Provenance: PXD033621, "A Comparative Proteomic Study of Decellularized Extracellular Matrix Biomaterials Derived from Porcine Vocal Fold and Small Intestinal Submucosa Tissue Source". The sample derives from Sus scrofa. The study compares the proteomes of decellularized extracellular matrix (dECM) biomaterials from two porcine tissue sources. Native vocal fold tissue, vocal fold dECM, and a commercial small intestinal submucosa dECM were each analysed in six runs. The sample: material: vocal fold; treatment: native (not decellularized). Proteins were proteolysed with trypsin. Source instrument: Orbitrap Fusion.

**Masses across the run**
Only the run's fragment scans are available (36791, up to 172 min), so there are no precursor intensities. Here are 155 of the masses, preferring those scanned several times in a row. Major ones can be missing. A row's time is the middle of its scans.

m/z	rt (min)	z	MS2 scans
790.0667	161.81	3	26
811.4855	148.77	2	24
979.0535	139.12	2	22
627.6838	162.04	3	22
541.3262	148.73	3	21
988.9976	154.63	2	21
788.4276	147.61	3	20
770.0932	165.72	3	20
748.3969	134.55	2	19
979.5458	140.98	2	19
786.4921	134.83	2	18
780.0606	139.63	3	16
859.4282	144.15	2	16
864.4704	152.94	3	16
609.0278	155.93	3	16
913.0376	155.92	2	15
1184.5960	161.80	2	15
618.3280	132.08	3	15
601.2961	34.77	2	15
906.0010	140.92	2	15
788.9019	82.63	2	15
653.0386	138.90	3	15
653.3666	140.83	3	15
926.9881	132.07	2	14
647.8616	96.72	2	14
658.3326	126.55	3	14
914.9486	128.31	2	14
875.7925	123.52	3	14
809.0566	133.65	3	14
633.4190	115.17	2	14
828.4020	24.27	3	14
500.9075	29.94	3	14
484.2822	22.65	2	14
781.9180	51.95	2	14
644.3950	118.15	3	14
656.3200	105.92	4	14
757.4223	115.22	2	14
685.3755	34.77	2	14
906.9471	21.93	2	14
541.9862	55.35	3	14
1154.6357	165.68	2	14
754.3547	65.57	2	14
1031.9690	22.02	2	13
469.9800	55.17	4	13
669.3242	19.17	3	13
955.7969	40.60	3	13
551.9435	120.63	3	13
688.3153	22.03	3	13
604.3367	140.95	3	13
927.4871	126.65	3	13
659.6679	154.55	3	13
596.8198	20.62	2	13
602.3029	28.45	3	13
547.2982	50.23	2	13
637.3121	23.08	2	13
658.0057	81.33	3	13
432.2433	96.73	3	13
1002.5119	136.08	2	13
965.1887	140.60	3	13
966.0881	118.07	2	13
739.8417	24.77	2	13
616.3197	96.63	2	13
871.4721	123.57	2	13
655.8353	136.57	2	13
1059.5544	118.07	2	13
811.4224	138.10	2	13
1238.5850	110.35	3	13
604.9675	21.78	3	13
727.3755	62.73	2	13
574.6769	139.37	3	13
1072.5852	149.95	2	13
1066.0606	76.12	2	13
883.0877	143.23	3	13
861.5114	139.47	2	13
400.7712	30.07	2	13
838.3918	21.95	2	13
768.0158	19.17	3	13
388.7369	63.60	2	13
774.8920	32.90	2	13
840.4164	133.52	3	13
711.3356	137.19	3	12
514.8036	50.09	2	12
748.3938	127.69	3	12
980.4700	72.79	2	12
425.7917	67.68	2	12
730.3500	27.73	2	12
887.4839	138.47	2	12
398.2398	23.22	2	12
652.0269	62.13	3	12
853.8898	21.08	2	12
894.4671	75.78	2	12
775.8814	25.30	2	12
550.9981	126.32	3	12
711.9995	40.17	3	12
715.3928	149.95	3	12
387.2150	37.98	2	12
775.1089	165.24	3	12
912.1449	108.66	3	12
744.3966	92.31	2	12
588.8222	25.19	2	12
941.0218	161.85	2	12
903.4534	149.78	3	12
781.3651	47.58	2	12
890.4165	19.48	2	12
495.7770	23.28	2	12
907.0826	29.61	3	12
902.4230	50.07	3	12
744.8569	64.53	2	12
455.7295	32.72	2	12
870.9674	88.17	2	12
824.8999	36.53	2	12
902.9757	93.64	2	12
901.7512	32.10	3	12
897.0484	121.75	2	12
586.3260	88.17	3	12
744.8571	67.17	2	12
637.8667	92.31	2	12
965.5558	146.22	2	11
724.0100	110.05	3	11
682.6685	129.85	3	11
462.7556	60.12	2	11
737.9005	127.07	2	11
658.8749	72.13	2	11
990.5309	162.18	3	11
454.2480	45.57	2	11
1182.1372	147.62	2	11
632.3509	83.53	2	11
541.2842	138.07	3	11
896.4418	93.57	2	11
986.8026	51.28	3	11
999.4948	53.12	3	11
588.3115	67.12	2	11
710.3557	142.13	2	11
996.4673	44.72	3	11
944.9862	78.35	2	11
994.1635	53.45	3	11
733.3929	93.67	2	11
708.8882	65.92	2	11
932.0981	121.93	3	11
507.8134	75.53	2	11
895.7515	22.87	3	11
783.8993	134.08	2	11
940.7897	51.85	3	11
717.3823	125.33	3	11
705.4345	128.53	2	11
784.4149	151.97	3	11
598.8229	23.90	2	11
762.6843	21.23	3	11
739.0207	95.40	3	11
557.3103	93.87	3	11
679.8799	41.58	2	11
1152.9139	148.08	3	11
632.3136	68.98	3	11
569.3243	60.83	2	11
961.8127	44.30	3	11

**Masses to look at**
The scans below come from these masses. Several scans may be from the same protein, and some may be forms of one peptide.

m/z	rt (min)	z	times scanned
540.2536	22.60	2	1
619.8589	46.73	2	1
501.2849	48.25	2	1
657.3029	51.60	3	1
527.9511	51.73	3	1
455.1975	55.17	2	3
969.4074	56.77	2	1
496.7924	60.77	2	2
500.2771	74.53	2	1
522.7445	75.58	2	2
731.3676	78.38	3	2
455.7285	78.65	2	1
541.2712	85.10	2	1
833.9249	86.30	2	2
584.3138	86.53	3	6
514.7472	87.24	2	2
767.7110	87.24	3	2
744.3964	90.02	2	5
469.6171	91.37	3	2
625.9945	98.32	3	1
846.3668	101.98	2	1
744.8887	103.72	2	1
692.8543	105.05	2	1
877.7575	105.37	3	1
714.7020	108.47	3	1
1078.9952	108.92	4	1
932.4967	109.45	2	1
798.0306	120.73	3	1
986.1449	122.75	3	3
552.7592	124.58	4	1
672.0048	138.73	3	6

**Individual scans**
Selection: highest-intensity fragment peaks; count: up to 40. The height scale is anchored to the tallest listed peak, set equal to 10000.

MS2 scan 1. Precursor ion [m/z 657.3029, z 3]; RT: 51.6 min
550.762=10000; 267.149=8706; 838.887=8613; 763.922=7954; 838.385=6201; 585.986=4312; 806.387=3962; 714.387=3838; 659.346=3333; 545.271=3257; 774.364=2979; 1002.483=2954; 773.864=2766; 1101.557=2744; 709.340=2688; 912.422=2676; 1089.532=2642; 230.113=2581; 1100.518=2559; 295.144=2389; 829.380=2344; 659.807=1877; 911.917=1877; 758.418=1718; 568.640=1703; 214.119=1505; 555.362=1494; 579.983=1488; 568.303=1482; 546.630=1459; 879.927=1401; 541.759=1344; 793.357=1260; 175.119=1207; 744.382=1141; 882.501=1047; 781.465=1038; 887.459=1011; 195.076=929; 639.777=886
Peptide: FFEEVNDPAKNDM(ox)LER (secure, 99%)
From: Very long-chain specific acyl-CoA dehydrogenase, mitochondrial (ACADVL, A0A8D1QAI8)
Ions assigned:
175.12  y1
267.15  a2
295.14  b2
545.27  y9(2+)
659.81  y11(2+)
709.34  y12(2+)
773.86  y13(2+)
774.36  y13(2+) isotope
793.36  y6
806.39  y14-CH4SO(2+)
829.38  y14-H2O(2+)
838.39  y14(2+)
838.89  y14(2+) isotope
911.92  y15(2+)
912.42  y15(2+) isotope
1089.53  y9

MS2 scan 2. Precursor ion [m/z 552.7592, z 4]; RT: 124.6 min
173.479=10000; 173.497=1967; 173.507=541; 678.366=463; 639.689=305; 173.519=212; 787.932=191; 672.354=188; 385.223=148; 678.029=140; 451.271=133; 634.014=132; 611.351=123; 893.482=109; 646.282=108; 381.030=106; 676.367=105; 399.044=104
Peptide: no peptide assigned

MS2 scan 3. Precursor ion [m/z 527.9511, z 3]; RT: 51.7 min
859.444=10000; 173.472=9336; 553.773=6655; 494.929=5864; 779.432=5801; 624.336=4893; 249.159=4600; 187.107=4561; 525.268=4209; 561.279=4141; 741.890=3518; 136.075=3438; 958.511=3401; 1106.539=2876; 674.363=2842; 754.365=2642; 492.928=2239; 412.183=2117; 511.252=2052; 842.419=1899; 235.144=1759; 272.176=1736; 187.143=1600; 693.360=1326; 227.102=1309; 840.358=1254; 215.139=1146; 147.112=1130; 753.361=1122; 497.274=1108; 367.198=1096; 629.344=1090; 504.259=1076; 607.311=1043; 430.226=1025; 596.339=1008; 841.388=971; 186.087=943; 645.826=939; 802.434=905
Peptide: VPEANIVGQIGHGYK (secure, 99%)
From: Short/branched chain specific acyl-CoA dehydrogenase, mitochondrial (ACADSB, A0A4X1SF08)
Ions assigned:
136.08  imm(Y)
147.11  y1
367.20  y3
412.18  int(PEAN)
430.23  y8(2+)
494.93  y14(3+)
504.26  y4
511.25  b5
525.27  int(PEANI)
561.28  y5
596.34  a6
607.31  b6-NH3
624.34  b6
674.36  y6
693.36  y13(2+)
741.89  y14(2+)
842.42  y8-NH3
859.44  y8
958.51  y9

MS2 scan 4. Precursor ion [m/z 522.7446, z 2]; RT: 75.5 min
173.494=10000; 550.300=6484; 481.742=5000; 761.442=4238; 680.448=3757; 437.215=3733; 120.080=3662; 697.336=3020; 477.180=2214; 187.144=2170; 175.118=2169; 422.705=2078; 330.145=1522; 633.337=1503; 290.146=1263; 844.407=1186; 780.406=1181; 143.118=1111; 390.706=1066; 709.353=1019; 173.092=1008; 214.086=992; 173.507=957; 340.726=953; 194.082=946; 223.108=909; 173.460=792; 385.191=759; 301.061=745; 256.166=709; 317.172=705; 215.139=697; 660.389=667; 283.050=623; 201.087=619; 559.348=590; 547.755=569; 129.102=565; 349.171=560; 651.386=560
Peptide: EAFM(ox)LFDR (secure, 99%)
From: Myosin light chain 3 (MYL3, A0A8D1E7N7)
Ions assigned:
120.08  imm(F)
173.09  a2
175.12  y1
201.09  b2
290.15  y2
317.17  y5-CH4SO(2+)
330.15  b3-H2O
349.17  y5(2+)
390.71  y6-CH4SO(2+)
422.71  y6(2+)
437.22  y3
477.18  b4-H2O
550.30  y4
633.34  y5-CH4SO
697.34  y5
780.41  y6-CH4SO
844.41  y6

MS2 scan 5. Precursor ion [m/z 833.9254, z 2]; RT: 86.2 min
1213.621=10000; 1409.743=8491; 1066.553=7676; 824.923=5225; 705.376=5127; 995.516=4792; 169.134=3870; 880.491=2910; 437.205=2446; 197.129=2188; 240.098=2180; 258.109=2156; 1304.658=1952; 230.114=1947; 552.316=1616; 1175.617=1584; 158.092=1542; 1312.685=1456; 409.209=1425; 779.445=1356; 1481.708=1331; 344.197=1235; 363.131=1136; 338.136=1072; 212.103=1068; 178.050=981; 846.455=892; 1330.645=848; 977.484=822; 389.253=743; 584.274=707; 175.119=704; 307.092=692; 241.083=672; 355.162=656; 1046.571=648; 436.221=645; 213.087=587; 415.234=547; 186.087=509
Peptide: QEPVFADTNIYTLR (secure, 99%)
From: [histone H3]-lysine(4) N-trimethyltransferase (A0A8D0IWG3)
Ions assigned:
158.09  y1-NH3
169.13  int(PV-CO)
175.12  y1
197.13  int(PV)
230.11  a2
240.10  b2-H2O
241.08  b2-NH3
258.11  b2
338.14  b3-NH3
344.20  int(PVF)
355.16  b3
389.25  y3
415.23  int(PVFA)
436.22  b4-H2O
437.21  b4-NH3
552.32  y4
584.27  b5-NH3
705.38  y12(2+)
779.45  y6
824.92  precursor-H2O(2+)
880.49  y7
995.52  y8
1066.55  y9
1213.62  y10
1312.69  y11
1409.74  y12

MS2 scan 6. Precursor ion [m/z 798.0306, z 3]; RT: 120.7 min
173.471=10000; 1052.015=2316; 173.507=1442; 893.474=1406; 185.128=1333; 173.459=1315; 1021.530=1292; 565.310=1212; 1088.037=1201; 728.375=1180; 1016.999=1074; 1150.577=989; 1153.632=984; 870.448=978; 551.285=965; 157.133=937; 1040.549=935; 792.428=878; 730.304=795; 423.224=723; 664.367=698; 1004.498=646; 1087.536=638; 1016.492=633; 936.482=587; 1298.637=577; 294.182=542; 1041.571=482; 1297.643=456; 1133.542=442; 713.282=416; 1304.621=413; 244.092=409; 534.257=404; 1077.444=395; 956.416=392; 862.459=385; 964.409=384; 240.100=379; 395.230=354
Peptide: ADGAN(deam)SNVFSMFEQTQIQEFK (favoured, 70%) or ADGANSN(deam)VFSMFEQTQIQEFK (outside chance, 25%)
The doubt is over which residue is modified.
From: MYL2 (MYL2, Q8MHY0)
Ions assigned (best match):
244.09  b3
294.18  y2
423.22  y3
534.26  y4-NH3
551.29  y4
664.37  y5
713.28  b8-NH3
730.30  b8
792.43  y6
893.47  y7
964.41  b10
1004.50  y8-NH3
1021.53  y8
1077.44  b11-H2O
1133.54  y9-NH3
1150.58  y9
1297.64  y10
1298.64  y10 isotope

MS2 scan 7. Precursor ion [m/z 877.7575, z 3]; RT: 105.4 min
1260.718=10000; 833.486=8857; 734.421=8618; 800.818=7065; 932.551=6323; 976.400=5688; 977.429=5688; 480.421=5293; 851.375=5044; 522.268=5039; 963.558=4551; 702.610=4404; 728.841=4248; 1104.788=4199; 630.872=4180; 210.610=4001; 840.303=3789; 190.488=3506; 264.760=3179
Peptide: IYSHDGTDSPPDADEVVVVLNNFK (probable, 90%)
From: UDP-glucose ceramide glucosyltransferase-like 1 (UGGT1, A0A4X1VSC0)
Ions assigned:
522.27  y4
734.42  y6
800.82  b15(2+)
833.49  y7
932.55  y8
976.40  b9

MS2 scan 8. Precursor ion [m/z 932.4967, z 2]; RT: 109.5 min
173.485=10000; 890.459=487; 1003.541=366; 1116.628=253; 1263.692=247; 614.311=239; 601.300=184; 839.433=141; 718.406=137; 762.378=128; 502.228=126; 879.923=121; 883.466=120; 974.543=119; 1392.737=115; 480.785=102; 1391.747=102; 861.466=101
Peptide: VPEFQFLIGDSAATQLK (probable, 90%)
From: Mannose-6-phosphate isomerase (A0A8D0U8G3)
Ions assigned:
601.30  b5
718.41  y7
861.47  b7
890.46  y9
974.54  b8
1003.54  y10
1116.63  y11
1263.69  y12
1391.75  y13

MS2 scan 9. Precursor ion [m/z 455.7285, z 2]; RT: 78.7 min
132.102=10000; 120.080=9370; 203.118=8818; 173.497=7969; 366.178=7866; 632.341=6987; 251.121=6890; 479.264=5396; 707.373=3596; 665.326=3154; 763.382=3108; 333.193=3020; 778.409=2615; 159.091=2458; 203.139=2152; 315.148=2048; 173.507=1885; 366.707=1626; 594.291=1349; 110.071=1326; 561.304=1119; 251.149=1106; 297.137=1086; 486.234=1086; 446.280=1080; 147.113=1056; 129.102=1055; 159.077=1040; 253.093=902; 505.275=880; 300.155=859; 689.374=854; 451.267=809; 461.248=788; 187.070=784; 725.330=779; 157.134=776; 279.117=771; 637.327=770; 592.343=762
Peptide: FMADLWK (secure, 99%)
From: Myosin-11 (A0A480PTG0)
Ions assigned:
120.08  imm(F)
129.10  y1-H2O
147.11  y1
159.09  imm(W)
251.12  a2
279.12  b2
300.16  int(ADL)
333.19  y2
446.28  y3
486.23  int(ADLW)
561.30  y4
632.34  y5
763.38  y6
Apparently also in the isolation window: IDHILDAL (2+, m/z 455.26): y1 132.10, y2 203.14, b3 366.18, b4 479.26, b5 592.34, b6 707.37, b7 778.41

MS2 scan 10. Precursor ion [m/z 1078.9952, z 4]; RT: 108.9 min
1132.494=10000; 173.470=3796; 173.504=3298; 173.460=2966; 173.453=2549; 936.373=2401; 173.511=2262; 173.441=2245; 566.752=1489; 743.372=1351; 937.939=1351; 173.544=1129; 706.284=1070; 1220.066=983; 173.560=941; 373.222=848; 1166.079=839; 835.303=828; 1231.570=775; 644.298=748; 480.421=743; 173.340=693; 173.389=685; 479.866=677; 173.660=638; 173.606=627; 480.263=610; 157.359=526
Peptide: VEYTPYEEGLHSVDVTYDGSPVPSSPFQVPVTEGC(cm)DPTR isolated at M+1 (uncertain, 60%)
From: Filamin-A isoform 2 (A0A480RY97), if the peptide is right
Ions assigned:
373.22  y3
566.75  y10(2+)
706.28  y6
936.37  y8
937.94  y17(2+)
1132.49  y10
1231.57  y11

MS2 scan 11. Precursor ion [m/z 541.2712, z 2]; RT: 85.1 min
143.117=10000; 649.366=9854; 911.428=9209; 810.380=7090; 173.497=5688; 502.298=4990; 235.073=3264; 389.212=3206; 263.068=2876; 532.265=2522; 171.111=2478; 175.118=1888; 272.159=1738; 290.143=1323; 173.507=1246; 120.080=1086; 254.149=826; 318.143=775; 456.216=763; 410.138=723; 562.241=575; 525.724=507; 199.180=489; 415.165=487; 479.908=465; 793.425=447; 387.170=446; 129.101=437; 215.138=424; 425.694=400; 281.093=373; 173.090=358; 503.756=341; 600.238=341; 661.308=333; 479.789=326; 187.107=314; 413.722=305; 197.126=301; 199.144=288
Peptide: GITC(cm)FLVDR (secure, 99%)
From: Short/branched chain specific acyl-CoA dehydrogenase, mitochondrial (ACADSB, A0A4X1SF08)
Ions assigned:
120.08  imm(F)
143.12  a2
171.11  b2
175.12  y1
197.13  int(IT-H2O)
215.14  int(IT)
235.07  int(TC(cm)-CO)
254.15  b3-H2O
263.07  int(TC(cm))
272.16  b3
290.14  y2
389.21  y3
410.14  int(TC(cm)F)
415.17  b4-H2O
456.22  y7(2+)
502.30  y4
503.76  y8-H2O(2+)
532.27  precursor-H2O(2+)
562.24  b5-H2O
649.37  y5
810.38  y6
911.43  y7

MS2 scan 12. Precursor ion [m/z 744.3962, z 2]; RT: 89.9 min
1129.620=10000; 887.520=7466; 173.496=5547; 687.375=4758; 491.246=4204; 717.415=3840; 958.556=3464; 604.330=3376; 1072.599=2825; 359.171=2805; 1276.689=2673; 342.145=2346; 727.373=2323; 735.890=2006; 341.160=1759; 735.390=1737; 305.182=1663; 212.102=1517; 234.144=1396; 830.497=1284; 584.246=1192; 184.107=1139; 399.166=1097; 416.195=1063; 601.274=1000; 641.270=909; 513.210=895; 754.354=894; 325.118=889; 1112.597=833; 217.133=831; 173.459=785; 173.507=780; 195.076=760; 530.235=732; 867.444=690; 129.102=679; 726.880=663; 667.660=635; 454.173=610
Peptide: NPFGNAGLLLGEASK (secure, 99%)
From: Very long-chain specific acyl-CoA dehydrogenase, mitochondrial (ACADVL, A0A8D1QAI8)
Ions assigned:
129.10  y1-H2O
184.11  a2
195.08  b2-NH3
212.10  b2
234.14  y2
305.18  y3
341.16  b3-H2O
342.15  b3-NH3
359.17  b3
399.17  b4-NH3
416.20  b4
491.25  y5
513.21  b5-NH3
530.24  b5
584.25  b6-NH3
601.27  b6
604.33  y6
641.27  b7-NH3
687.38  y14(2+)
717.42  y7
735.39  precursor-H2O(2+)
735.89  precursor-H2O(2+) isotope
754.35  b8-NH3
830.50  y8
867.44  b9-NH3
887.52  y9
958.56  y10
1072.60  y11
1112.60  y12-NH3
1129.62  y12
1276.69  y13

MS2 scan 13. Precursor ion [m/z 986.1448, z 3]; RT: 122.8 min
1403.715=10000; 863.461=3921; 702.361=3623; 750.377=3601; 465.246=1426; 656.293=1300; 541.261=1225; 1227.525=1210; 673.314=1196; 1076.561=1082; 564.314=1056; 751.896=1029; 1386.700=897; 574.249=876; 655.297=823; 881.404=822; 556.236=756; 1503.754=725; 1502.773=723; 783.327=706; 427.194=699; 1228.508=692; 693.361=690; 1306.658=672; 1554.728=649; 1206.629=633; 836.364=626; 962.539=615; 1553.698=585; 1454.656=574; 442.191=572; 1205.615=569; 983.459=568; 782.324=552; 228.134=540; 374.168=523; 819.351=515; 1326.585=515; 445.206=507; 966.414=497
Peptide: ASNTAEVYFDEVQVPTENVLGEVGGGFK (secure, 99%)
From: Very long-chain specific acyl-CoA dehydrogenase, mitochondrial (ACADVL, A0A8D1QAI8)
Ions assigned:
228.13  int(VQ)
374.17  b4
427.19  b5-H2O
442.19  int(PTEN)
445.21  b5
465.25  y5
541.26  int(PTENV)
556.24  b6-H2O
564.31  y6
574.25  b6
655.30  b7-H2O
656.29  b7-NH3
673.31  b7
693.36  y7
702.36  y14(2+)
750.38  y8
751.90  y15(2+)
819.35  b8-NH3
836.36  b8
863.46  y9
962.54  y10
966.41  b9-NH3
983.46  b9
1076.56  y11
1205.62  y12
1227.53  b11
1306.66  y13
1326.59  b12
1386.70  y14-NH3
1403.72  y14
1454.66  b13
1502.77  y15
1553.70  b14

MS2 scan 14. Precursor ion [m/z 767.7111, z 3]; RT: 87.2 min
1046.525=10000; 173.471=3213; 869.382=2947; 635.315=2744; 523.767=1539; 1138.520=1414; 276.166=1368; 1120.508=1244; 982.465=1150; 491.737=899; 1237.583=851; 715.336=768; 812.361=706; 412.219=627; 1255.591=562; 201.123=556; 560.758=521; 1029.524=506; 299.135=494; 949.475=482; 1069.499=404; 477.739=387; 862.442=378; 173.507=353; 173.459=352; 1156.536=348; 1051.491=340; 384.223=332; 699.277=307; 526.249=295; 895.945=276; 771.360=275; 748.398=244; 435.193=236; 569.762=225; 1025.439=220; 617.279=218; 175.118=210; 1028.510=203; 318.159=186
Peptide: VVHC(cm)SDLGLSSVPSNIPFDTR (secure, 99%)
From: Asporin (ASPN, A0A8D1VZA0)
Ions assigned:
175.12  y1
201.12  int(LS)
276.17  y2
299.14  int(PSN)
318.16  y5(2+)
412.22  int(PSNI)
435.19  b8(2+)
491.74  b9(2+)
523.77  y9(2+)
526.25  b10-H2O(2+)
569.76  b11-H2O(2+)
635.32  y5
699.28  b6
748.40  y6
812.36  b7
862.44  y7
869.38  b8
949.48  y8
982.47  b9
1028.51  y9-H2O
1046.53  y9
1051.49  b10-H2O
1069.50  b10
1138.52  b11-H2O
1156.54  b11
1237.58  b12-H2O
1255.59  b12

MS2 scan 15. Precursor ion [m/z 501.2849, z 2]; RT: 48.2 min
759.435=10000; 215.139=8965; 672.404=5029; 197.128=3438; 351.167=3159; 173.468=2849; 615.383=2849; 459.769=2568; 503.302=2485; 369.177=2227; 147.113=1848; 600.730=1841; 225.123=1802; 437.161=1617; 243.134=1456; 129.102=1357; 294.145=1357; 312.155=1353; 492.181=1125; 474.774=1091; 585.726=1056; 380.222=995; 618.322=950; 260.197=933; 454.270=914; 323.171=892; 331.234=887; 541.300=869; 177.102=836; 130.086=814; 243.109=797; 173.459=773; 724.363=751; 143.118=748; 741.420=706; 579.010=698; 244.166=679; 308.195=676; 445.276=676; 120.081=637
Peptide: ELSGLGNALK (secure, 99%)
From: Very long-chain specific acyl-CoA dehydrogenase, mitochondrial (ACADVL, A0A8D1QAI8)
Ions assigned:
129.10  y1-H2O
130.09  y1-NH3
147.11  y1
215.14  a2
225.12  b2-H2O
243.11  int(GNA)
243.13  b2
260.20  y2
308.20  y6(2+)
312.16  b3-H2O
331.23  y3
369.18  b4-H2O
380.22  y8(2+)
445.28  y4
615.38  y6
672.40  y7
724.36  b8-H2O
741.42  y8-H2O
759.44  y8

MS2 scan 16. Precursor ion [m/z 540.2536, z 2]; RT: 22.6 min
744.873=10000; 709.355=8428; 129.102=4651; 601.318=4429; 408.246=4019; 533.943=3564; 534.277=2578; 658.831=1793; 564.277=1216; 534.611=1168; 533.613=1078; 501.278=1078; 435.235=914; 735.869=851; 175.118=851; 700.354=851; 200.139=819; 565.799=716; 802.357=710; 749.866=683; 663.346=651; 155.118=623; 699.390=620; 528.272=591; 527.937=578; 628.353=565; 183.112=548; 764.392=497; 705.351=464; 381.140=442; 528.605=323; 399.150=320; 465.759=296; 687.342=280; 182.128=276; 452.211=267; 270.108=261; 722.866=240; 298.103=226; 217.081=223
Peptide: EGETVEPYR (probable, 90%)
From: ATP-dependent RNA helicase A (DHX9, A0A8D1SV51)
Ions assigned:
175.12  y1
298.10  b3-H2O
399.15  b4-H2O
435.24  y3
564.28  y4
663.35  y5
764.39  y6

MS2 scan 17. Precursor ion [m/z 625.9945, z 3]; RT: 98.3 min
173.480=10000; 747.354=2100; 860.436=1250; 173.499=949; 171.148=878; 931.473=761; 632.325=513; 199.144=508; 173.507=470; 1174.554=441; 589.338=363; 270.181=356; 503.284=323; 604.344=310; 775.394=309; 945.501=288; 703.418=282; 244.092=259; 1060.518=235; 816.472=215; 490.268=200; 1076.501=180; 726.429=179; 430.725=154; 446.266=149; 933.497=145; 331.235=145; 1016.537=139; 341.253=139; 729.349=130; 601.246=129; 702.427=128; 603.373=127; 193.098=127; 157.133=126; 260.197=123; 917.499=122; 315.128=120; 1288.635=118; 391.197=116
Peptide: VVAVGYINEAIDEGDALK (secure, 99%)
From: IQ motif containing GTPase activating protein 2 (IQGAP2, A0A8D2A983)
Ions assigned:
171.15  a2
199.14  b2
244.09  int(GDA)
260.20  y2
270.18  b3
315.13  int(NEA)
331.24  y3
391.20  int(YIN)
430.73  y8(2+)
446.27  y4
503.28  y5
589.34  b6
632.33  y6
702.43  b7
729.35  y7-H2O
747.35  y7
816.47  b8
860.44  y8
931.47  y9
945.50  b9
1016.54  b10
1060.52  y10
1174.55  y11

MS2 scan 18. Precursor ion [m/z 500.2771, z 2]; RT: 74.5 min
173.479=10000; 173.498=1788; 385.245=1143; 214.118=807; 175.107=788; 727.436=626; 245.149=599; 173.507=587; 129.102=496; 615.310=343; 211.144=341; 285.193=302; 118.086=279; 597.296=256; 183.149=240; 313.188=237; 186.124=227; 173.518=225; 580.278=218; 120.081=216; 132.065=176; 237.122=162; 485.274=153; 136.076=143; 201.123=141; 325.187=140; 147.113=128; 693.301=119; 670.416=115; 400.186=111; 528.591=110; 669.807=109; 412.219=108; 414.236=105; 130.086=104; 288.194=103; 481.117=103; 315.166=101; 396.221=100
Peptide: GGVVTSNPLGV (secure, 99%)
From: Very long-chain specific acyl-CoA dehydrogenase, mitochondrial (ACADVL, A0A8D1QAI8)
Ions assigned:
118.09  y1
175.11  y2
186.12  a3
214.12  b3
285.19  a4
288.19  y3
313.19  b4
385.25  y4
396.22  b5-H2O
414.24  b5
597.30  b7-H2O
615.31  b7

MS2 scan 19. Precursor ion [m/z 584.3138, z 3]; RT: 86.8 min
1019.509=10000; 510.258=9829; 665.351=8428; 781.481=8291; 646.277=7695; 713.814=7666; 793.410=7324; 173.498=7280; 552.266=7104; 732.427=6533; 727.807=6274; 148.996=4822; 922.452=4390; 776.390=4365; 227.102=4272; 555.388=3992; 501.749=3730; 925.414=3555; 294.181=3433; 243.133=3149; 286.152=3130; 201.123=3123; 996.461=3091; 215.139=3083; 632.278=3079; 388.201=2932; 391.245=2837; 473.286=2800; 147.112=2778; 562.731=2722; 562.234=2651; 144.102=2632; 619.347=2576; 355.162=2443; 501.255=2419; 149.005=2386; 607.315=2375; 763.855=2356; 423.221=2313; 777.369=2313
Peptide: IKIEFTPEQIEEFK (secure, 99%)
From: Myosin light chain 3 (MYL3, A0A8D1E7N7)
Ions assigned:
147.11  y1
215.14  int(IE-CO)
227.10  int(PE)
243.13  int(IE)
294.18  y2
355.16  int(PEQ)
388.20  y6-H2O(2+)
423.22  y3
501.26  y8-H2O(2+)
501.75  y8-NH3(2+)
510.26  y8(2+)
552.27  y4
665.35  y5
732.43  b6
776.39  y6-NH3
793.41  y6
922.45  y7
1019.51  y8

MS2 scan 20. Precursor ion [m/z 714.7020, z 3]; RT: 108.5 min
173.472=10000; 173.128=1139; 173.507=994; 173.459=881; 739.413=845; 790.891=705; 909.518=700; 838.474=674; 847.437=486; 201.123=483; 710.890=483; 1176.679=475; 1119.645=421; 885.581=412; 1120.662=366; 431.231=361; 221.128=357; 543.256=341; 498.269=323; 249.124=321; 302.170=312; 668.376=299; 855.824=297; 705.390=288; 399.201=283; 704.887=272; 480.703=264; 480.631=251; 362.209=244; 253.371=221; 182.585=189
Peptide: SITFLC(cm)GDAGPLAVAAVVHDK (secure, 99%)
From: Glutathione S-transferase LANCL1 (LANCL1, A0A8D0MU85)
Ions assigned:
173.13  a2
201.12  b2
302.17  b3
362.21  int(ITF)
399.20  y3
431.23  b4-H2O
498.27  y4
668.38  y6
739.41  y7
790.89  y16(2+)
838.47  y8
847.44  y17(2+)
909.52  y9
1176.68  y12

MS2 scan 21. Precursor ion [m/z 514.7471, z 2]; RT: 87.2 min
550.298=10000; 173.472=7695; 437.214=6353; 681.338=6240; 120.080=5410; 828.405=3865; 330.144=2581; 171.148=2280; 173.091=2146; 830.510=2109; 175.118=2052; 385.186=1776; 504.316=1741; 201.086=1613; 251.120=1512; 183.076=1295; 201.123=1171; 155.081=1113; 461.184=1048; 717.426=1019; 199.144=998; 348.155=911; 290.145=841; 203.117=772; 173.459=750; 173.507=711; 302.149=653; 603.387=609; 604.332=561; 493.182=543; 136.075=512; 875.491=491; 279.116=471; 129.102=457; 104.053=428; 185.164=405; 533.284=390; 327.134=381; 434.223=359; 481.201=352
Relative to scan 4, this peptide measures about 15.99 Da lighter. The peaks in common include that scan's b2, y1, y2, y3 and y4. Shifted by that mass: scan 4's y5 to 681.34, y6 to 828.41.
Peptide: EAFMLFDR (secure, 99%)
From: Myosin light chain 3 (MYL3, A0A8D1E7N7)
Ions assigned:
104.05  imm(M)
120.08  imm(F)
173.09  a2
175.12  y1
183.08  b2-H2O
201.09  b2
251.12  int(FM-CO)
279.12  int(FM)
290.15  y2
330.14  b3-H2O
348.16  b3
437.21  y3
461.18  b4-H2O
550.30  y4
681.34  y5
828.41  y6

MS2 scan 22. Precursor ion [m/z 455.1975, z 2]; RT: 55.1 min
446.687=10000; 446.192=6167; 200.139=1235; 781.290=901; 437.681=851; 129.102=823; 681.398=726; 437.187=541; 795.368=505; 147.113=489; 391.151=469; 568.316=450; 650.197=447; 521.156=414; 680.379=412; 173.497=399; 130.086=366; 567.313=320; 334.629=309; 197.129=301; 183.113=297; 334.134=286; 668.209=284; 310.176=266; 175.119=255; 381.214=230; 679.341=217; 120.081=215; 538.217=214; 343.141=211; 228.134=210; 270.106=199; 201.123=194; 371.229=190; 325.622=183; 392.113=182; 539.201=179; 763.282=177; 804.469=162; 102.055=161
Peptide: (ac)-M(ox)SDEEIK (probable, 90%)
From: BRCA1-associated protein (A0A8D0IV69)
Ions assigned:
102.06  imm(E)
129.10  y1-H2O
130.09  y1-NH3
147.11  y1
371.23  y3-H2O
392.11  b3
446.19  precursor-H2O(2+)
446.69  precursor-NH3(2+)
521.16  b4
650.20  b5
763.28  b6

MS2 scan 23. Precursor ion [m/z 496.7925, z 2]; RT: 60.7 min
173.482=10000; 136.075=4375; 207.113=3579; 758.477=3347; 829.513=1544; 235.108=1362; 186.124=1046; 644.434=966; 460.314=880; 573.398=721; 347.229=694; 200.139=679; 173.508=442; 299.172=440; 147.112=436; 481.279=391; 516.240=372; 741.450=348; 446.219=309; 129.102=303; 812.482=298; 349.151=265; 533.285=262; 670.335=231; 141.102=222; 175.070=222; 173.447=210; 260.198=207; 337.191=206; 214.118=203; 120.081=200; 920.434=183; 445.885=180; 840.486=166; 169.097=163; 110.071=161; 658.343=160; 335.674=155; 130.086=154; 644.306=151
Peptide: YANALLSIK (secure, 99%)
From: IQ motif containing GTPase activating protein 2 (IQGAP2, A0A8D2A983)
Ions assigned:
129.10  y1-H2O
130.09  y1-NH3
136.08  imm(Y)
147.11  y1
207.11  a2
235.11  b2
260.20  y2
299.17  int(NAL)
347.23  y3
349.15  b3
460.31  y4
573.40  y5
644.43  y6
741.45  y7-NH3
758.48  y7
812.48  y8-NH3
829.51  y8

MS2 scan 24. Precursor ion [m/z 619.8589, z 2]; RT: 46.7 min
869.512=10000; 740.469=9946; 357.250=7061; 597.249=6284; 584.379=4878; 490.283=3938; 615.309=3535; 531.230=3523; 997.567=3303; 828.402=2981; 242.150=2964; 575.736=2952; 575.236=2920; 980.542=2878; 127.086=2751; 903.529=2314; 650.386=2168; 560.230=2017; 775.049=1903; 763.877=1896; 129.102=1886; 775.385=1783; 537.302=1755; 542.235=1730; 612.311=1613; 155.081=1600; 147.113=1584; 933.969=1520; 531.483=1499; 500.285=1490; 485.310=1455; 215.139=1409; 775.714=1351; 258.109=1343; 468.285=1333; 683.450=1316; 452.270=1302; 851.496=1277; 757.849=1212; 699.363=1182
Peptide: AGIQEGVVQPLK (secure, 99%)
From: Fatty acid synthase (A0A4X1U8L3)
Ions assigned:
129.10  y1-H2O
147.11  y1
242.15  b3
258.11  int(QE)
357.25  y3
468.29  y4-NH3
485.31  y4
490.28  y9-H2O(2+)
584.38  y5
683.45  y6
740.47  y7
851.50  y8-H2O
869.51  y8
980.54  y9-NH3
997.57  y9

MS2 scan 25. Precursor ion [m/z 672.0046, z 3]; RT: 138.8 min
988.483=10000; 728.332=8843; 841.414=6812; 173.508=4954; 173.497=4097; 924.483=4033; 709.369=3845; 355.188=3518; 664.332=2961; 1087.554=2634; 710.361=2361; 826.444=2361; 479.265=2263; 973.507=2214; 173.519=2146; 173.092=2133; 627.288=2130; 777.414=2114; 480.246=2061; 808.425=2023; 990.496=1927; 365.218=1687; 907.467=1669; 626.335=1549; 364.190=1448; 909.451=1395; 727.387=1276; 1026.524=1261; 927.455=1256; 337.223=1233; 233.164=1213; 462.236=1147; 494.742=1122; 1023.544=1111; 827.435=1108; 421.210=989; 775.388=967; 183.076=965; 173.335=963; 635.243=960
Peptide: EAPGPINFTVFLTM(ox)FGEK (probable, 90%)
From: MYL2 (MYL2, Q8MHY0)
Ions assigned:
173.09  a2
183.08  b2-H2O
365.22  int(PGPI)
421.21  y7(2+)
462.24  y4-H2O
479.27  int(PGPIN)
480.25  y4
494.74  y8(2+)
627.29  y5
664.33  y6-CH4SO
728.33  y6
777.41  y7-CH4SO
841.41  y7
907.47  y16(2+)
909.45  b9-H2O
924.48  y8-CH4SO
927.46  b9
988.48  y8
1026.52  b10
1087.55  y9

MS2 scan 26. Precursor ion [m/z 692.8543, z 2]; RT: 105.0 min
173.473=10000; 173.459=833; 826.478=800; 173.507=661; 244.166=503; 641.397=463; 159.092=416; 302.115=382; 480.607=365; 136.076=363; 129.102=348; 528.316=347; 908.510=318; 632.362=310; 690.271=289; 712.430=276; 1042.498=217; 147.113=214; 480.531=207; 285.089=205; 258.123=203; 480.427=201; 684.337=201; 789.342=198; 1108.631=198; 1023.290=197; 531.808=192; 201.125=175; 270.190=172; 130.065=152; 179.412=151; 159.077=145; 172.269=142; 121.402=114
Peptide: WDAWNALGNLPK (secure, 99%)
From: Enoyl-CoA delta isomerase 2 (A0A4X1SLN2)
Ions assigned:
129.10  y1-H2O
147.11  y1
159.09  imm(W)
244.17  y2
302.12  b2
528.32  y5
641.40  y6
684.34  precursor-NH3(2+)
712.43  y7
826.48  y8

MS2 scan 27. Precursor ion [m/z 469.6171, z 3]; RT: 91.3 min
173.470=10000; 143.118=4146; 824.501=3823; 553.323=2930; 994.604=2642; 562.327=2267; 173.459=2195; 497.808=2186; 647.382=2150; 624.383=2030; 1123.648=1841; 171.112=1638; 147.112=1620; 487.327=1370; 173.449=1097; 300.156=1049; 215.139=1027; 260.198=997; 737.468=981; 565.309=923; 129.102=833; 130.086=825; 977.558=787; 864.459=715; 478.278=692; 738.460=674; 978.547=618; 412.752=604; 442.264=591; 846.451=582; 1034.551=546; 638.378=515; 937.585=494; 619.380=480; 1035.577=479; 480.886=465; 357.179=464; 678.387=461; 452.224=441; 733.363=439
Peptide: LGIEGLSLHNILK (secure, 99%)
From: UDP-glucose ceramide glucosyltransferase-like 1 (UGGT1, A0A4X1VSC0)
Ions assigned:
129.10  y1-H2O
130.09  y1-NH3
143.12  a2
147.11  y1
171.11  b2
260.20  y2
300.16  int(GIE)
357.18  int(GIEG)
412.75  y7(2+)
452.22  int(SLHN)
478.28  int(LHNI)
487.33  y4
497.81  y9(2+)
553.32  y10-H2O(2+)
562.33  y10(2+)
624.38  y5
638.38  y12-H2O(2+)
647.38  y12(2+)
737.47  y6
824.50  y7
937.59  y8
994.60  y9
1034.55  b10
1123.65  y10

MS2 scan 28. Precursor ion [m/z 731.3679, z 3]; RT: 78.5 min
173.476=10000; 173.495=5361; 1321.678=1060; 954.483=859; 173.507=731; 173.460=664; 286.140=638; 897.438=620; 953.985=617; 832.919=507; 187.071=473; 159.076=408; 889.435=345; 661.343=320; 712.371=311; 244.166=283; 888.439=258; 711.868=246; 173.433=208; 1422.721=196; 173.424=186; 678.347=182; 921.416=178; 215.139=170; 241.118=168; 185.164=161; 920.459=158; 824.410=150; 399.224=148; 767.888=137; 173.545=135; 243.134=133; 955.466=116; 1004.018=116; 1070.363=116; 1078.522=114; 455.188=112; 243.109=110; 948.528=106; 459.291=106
Peptide: DAVLENQTPEFFQDVSKPK (secure, 99%)
From: Fatty acid synthase (A0A4X1U8L3)
Ions assigned:
159.08  a2
187.07  b2
244.17  y2
286.14  b3
399.22  b4
459.29  y4
661.34  y11(2+)
711.87  y12(2+)
712.37  y12(2+) isotope
824.41  y14-NH3(2+)
832.92  y14(2+)
888.44  y15-H2O(2+)
897.44  y15(2+)
953.99  y16(2+)
954.48  y16(2+) isotope
1321.68  y11
1422.72  y12

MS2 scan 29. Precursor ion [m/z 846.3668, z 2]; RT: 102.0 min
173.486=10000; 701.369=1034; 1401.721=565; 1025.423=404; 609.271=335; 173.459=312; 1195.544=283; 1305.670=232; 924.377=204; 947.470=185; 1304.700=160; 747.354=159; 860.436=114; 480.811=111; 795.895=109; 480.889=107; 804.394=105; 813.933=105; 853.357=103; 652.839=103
Peptide: EGFYGLTAEDPFGC(cm)K (probable, 90%)
From: Laminin subunit beta-1 (A0A8D1QYF3)
Ions assigned:
609.27  y5
924.38  y8
1025.42  y9
1195.54  y11

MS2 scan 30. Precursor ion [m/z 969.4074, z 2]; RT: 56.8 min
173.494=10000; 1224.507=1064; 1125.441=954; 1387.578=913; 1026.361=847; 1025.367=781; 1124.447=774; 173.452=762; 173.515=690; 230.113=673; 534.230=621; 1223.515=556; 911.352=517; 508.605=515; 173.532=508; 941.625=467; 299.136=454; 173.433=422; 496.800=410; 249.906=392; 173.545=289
Peptide: TQSYAYVVDSC(cm)QPTC(cm)R isolated at M+1 (probable, 90%)
From: Mucin 5B, oligomeric mucus/gel-forming (MUC5B, A0A8W4FBP7)
Ions assigned:
230.11  b2
299.14  b3-H2O
534.23  y4
1025.37  y8
1124.45  y9
1125.44  y9 isotope
1223.52  y10

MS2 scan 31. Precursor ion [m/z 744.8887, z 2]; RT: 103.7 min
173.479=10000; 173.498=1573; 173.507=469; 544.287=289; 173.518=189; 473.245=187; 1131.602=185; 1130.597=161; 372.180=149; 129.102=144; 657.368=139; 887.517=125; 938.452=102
Peptide: NPFGN(deam)AGLLLGEASK (uncertain, 55%)
From: Very long-chain specific acyl-CoA dehydrogenase, mitochondrial (ACADVL, A0A8D1QAI8), if the peptide is right
Ions assigned:
129.10  y1-H2O
887.52  y9
1130.60  y12
1131.60  y12 isotope

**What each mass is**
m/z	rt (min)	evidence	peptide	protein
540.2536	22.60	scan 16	EGETVEPYR	DHX9
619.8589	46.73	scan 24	AGIQEGVVQPLK	Fatty acid synthase (A0A4X1U8L3)
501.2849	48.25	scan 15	ELSGLGNALK	ACADVL
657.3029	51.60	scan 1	FFEEVNDPAKNDM(ox)LER	ACADVL
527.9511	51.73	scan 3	VPEANIVGQIGHGYK	ACADSB
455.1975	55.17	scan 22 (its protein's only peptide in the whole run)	(ac)-M(ox)SDEEIK	BRCA1-associated protein (A0A8D0IV69) (rests on one peptide)
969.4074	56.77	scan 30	TQSYAYVVDSC(cm)QPTC(cm)R isolated at M+1	MUC5B
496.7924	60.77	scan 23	YANALLSIK	IQGAP2
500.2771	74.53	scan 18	GGVVTSNPLGV	ACADVL
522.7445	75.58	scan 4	EAFM(ox)LFDR	MYL3
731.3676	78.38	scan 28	DAVLENQTPEFFQDVSKPK	Fatty acid synthase (A0A4X1U8L3)
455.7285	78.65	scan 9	FMADLWK	Myosin-11 (A0A480PTG0)
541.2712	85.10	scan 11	GITC(cm)FLVDR	ACADSB
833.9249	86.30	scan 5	QEPVFADTNIYTLR	[histone H3]-lysine(4) N-trimethyltransferase (A0A8D0IWG3)
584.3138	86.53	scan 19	IKIEFTPEQIEEFK	MYL3
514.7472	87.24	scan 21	EAFMLFDR	MYL3
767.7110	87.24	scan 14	VVHC(cm)SDLGLSSVPSNIPFDTR	ASPN
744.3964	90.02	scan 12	NPFGNAGLLLGEASK	ACADVL
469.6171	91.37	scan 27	LGIEGLSLHNILK	UGGT1
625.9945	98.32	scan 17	VVAVGYINEAIDEGDALK	IQGAP2
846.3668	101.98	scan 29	EGFYGLTAEDPFGC(cm)K	Laminin subunit beta-1 (A0A8D1QYF3)
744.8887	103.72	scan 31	NPFGN(deam)AGLLLGEASK (uncertain)	ACADVL, if the peptide is right
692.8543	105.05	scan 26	WDAWNALGNLPK	Enoyl-CoA delta isomerase 2 (A0A4X1SLN2)
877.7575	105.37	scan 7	IYSHDGTDSPPDADEVVVVLNNFK	UGGT1
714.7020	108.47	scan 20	SITFLC(cm)GDAGPLAVAAVVHDK	LANCL1
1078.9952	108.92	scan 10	VEYTPYEEGLHSVDVTYDGSPVPSSPFQVPVTEGC(cm)DPTR isolated at M+1 (uncertain)	Filamin-A isoform 2 (A0A480RY97), if the peptide is right
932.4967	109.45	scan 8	VPEFQFLIGDSAATQLK	Mannose-6-phosphate isomerase (A0A8D0U8G3)
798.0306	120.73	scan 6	ADGAN(deam)SNVFSMFEQTQIQEFK (site uncertain)	MYL2
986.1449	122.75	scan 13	ASNTAEVYFDEVQVPTENVLGEVGGGFK	ACADVL
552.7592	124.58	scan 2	unassigned	-
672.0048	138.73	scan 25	EAPGPINFTVFLTM(ox)FGEK	MYL2

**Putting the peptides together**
- Scans 1, 12, 13, 15 and 18: 5 peptides of Very long-chain specific acyl-CoA dehydrogenase, mitochondrial (ACADVL, A0A8D1QAI8). These scans cover residues 343-358, 535-562, 714-738 and 876-886 of its 886 residues. Scan 31 may belong here too.
- Scans 3 and 11: 2 peptides of Short/branched chain specific acyl-CoA dehydrogenase, mitochondrial (ACADSB, A0A4X1SF08). These scans cover residues 271-279 and 310-324 of its 472 residues.
- Scans 4, 19 and 21: 2 peptides of Myosin light chain 3 (MYL3, A0A8D1E7N7). These scans cover residues 85-106 of its 238 residues.
- Scans 6 and 25: 2 peptides of MYL2 (MYL2, Q8MHY0). These scans cover residues 10-30 and 72-89 of its 166 residues.
- Scans 7 and 27: 2 peptides of UDP-glucose ceramide glucosyltransferase-like 1 (UGGT1, A0A4X1VSC0). These scans cover residues 427-439 and 1178-1201 of its 1573 residues.
- Scans 17 and 23: 2 peptides of IQ motif containing GTPase activating protein 2 (IQGAP2, A0A8D2A983). These scans cover residues 412-420 and 454-471 of its 1575 residues.
- Scans 24 and 28: 2 peptides of Fatty acid synthase (A0A4X1U8L3). These scans cover residues 1844-1855 and 2005-2023 of its 2540 residues.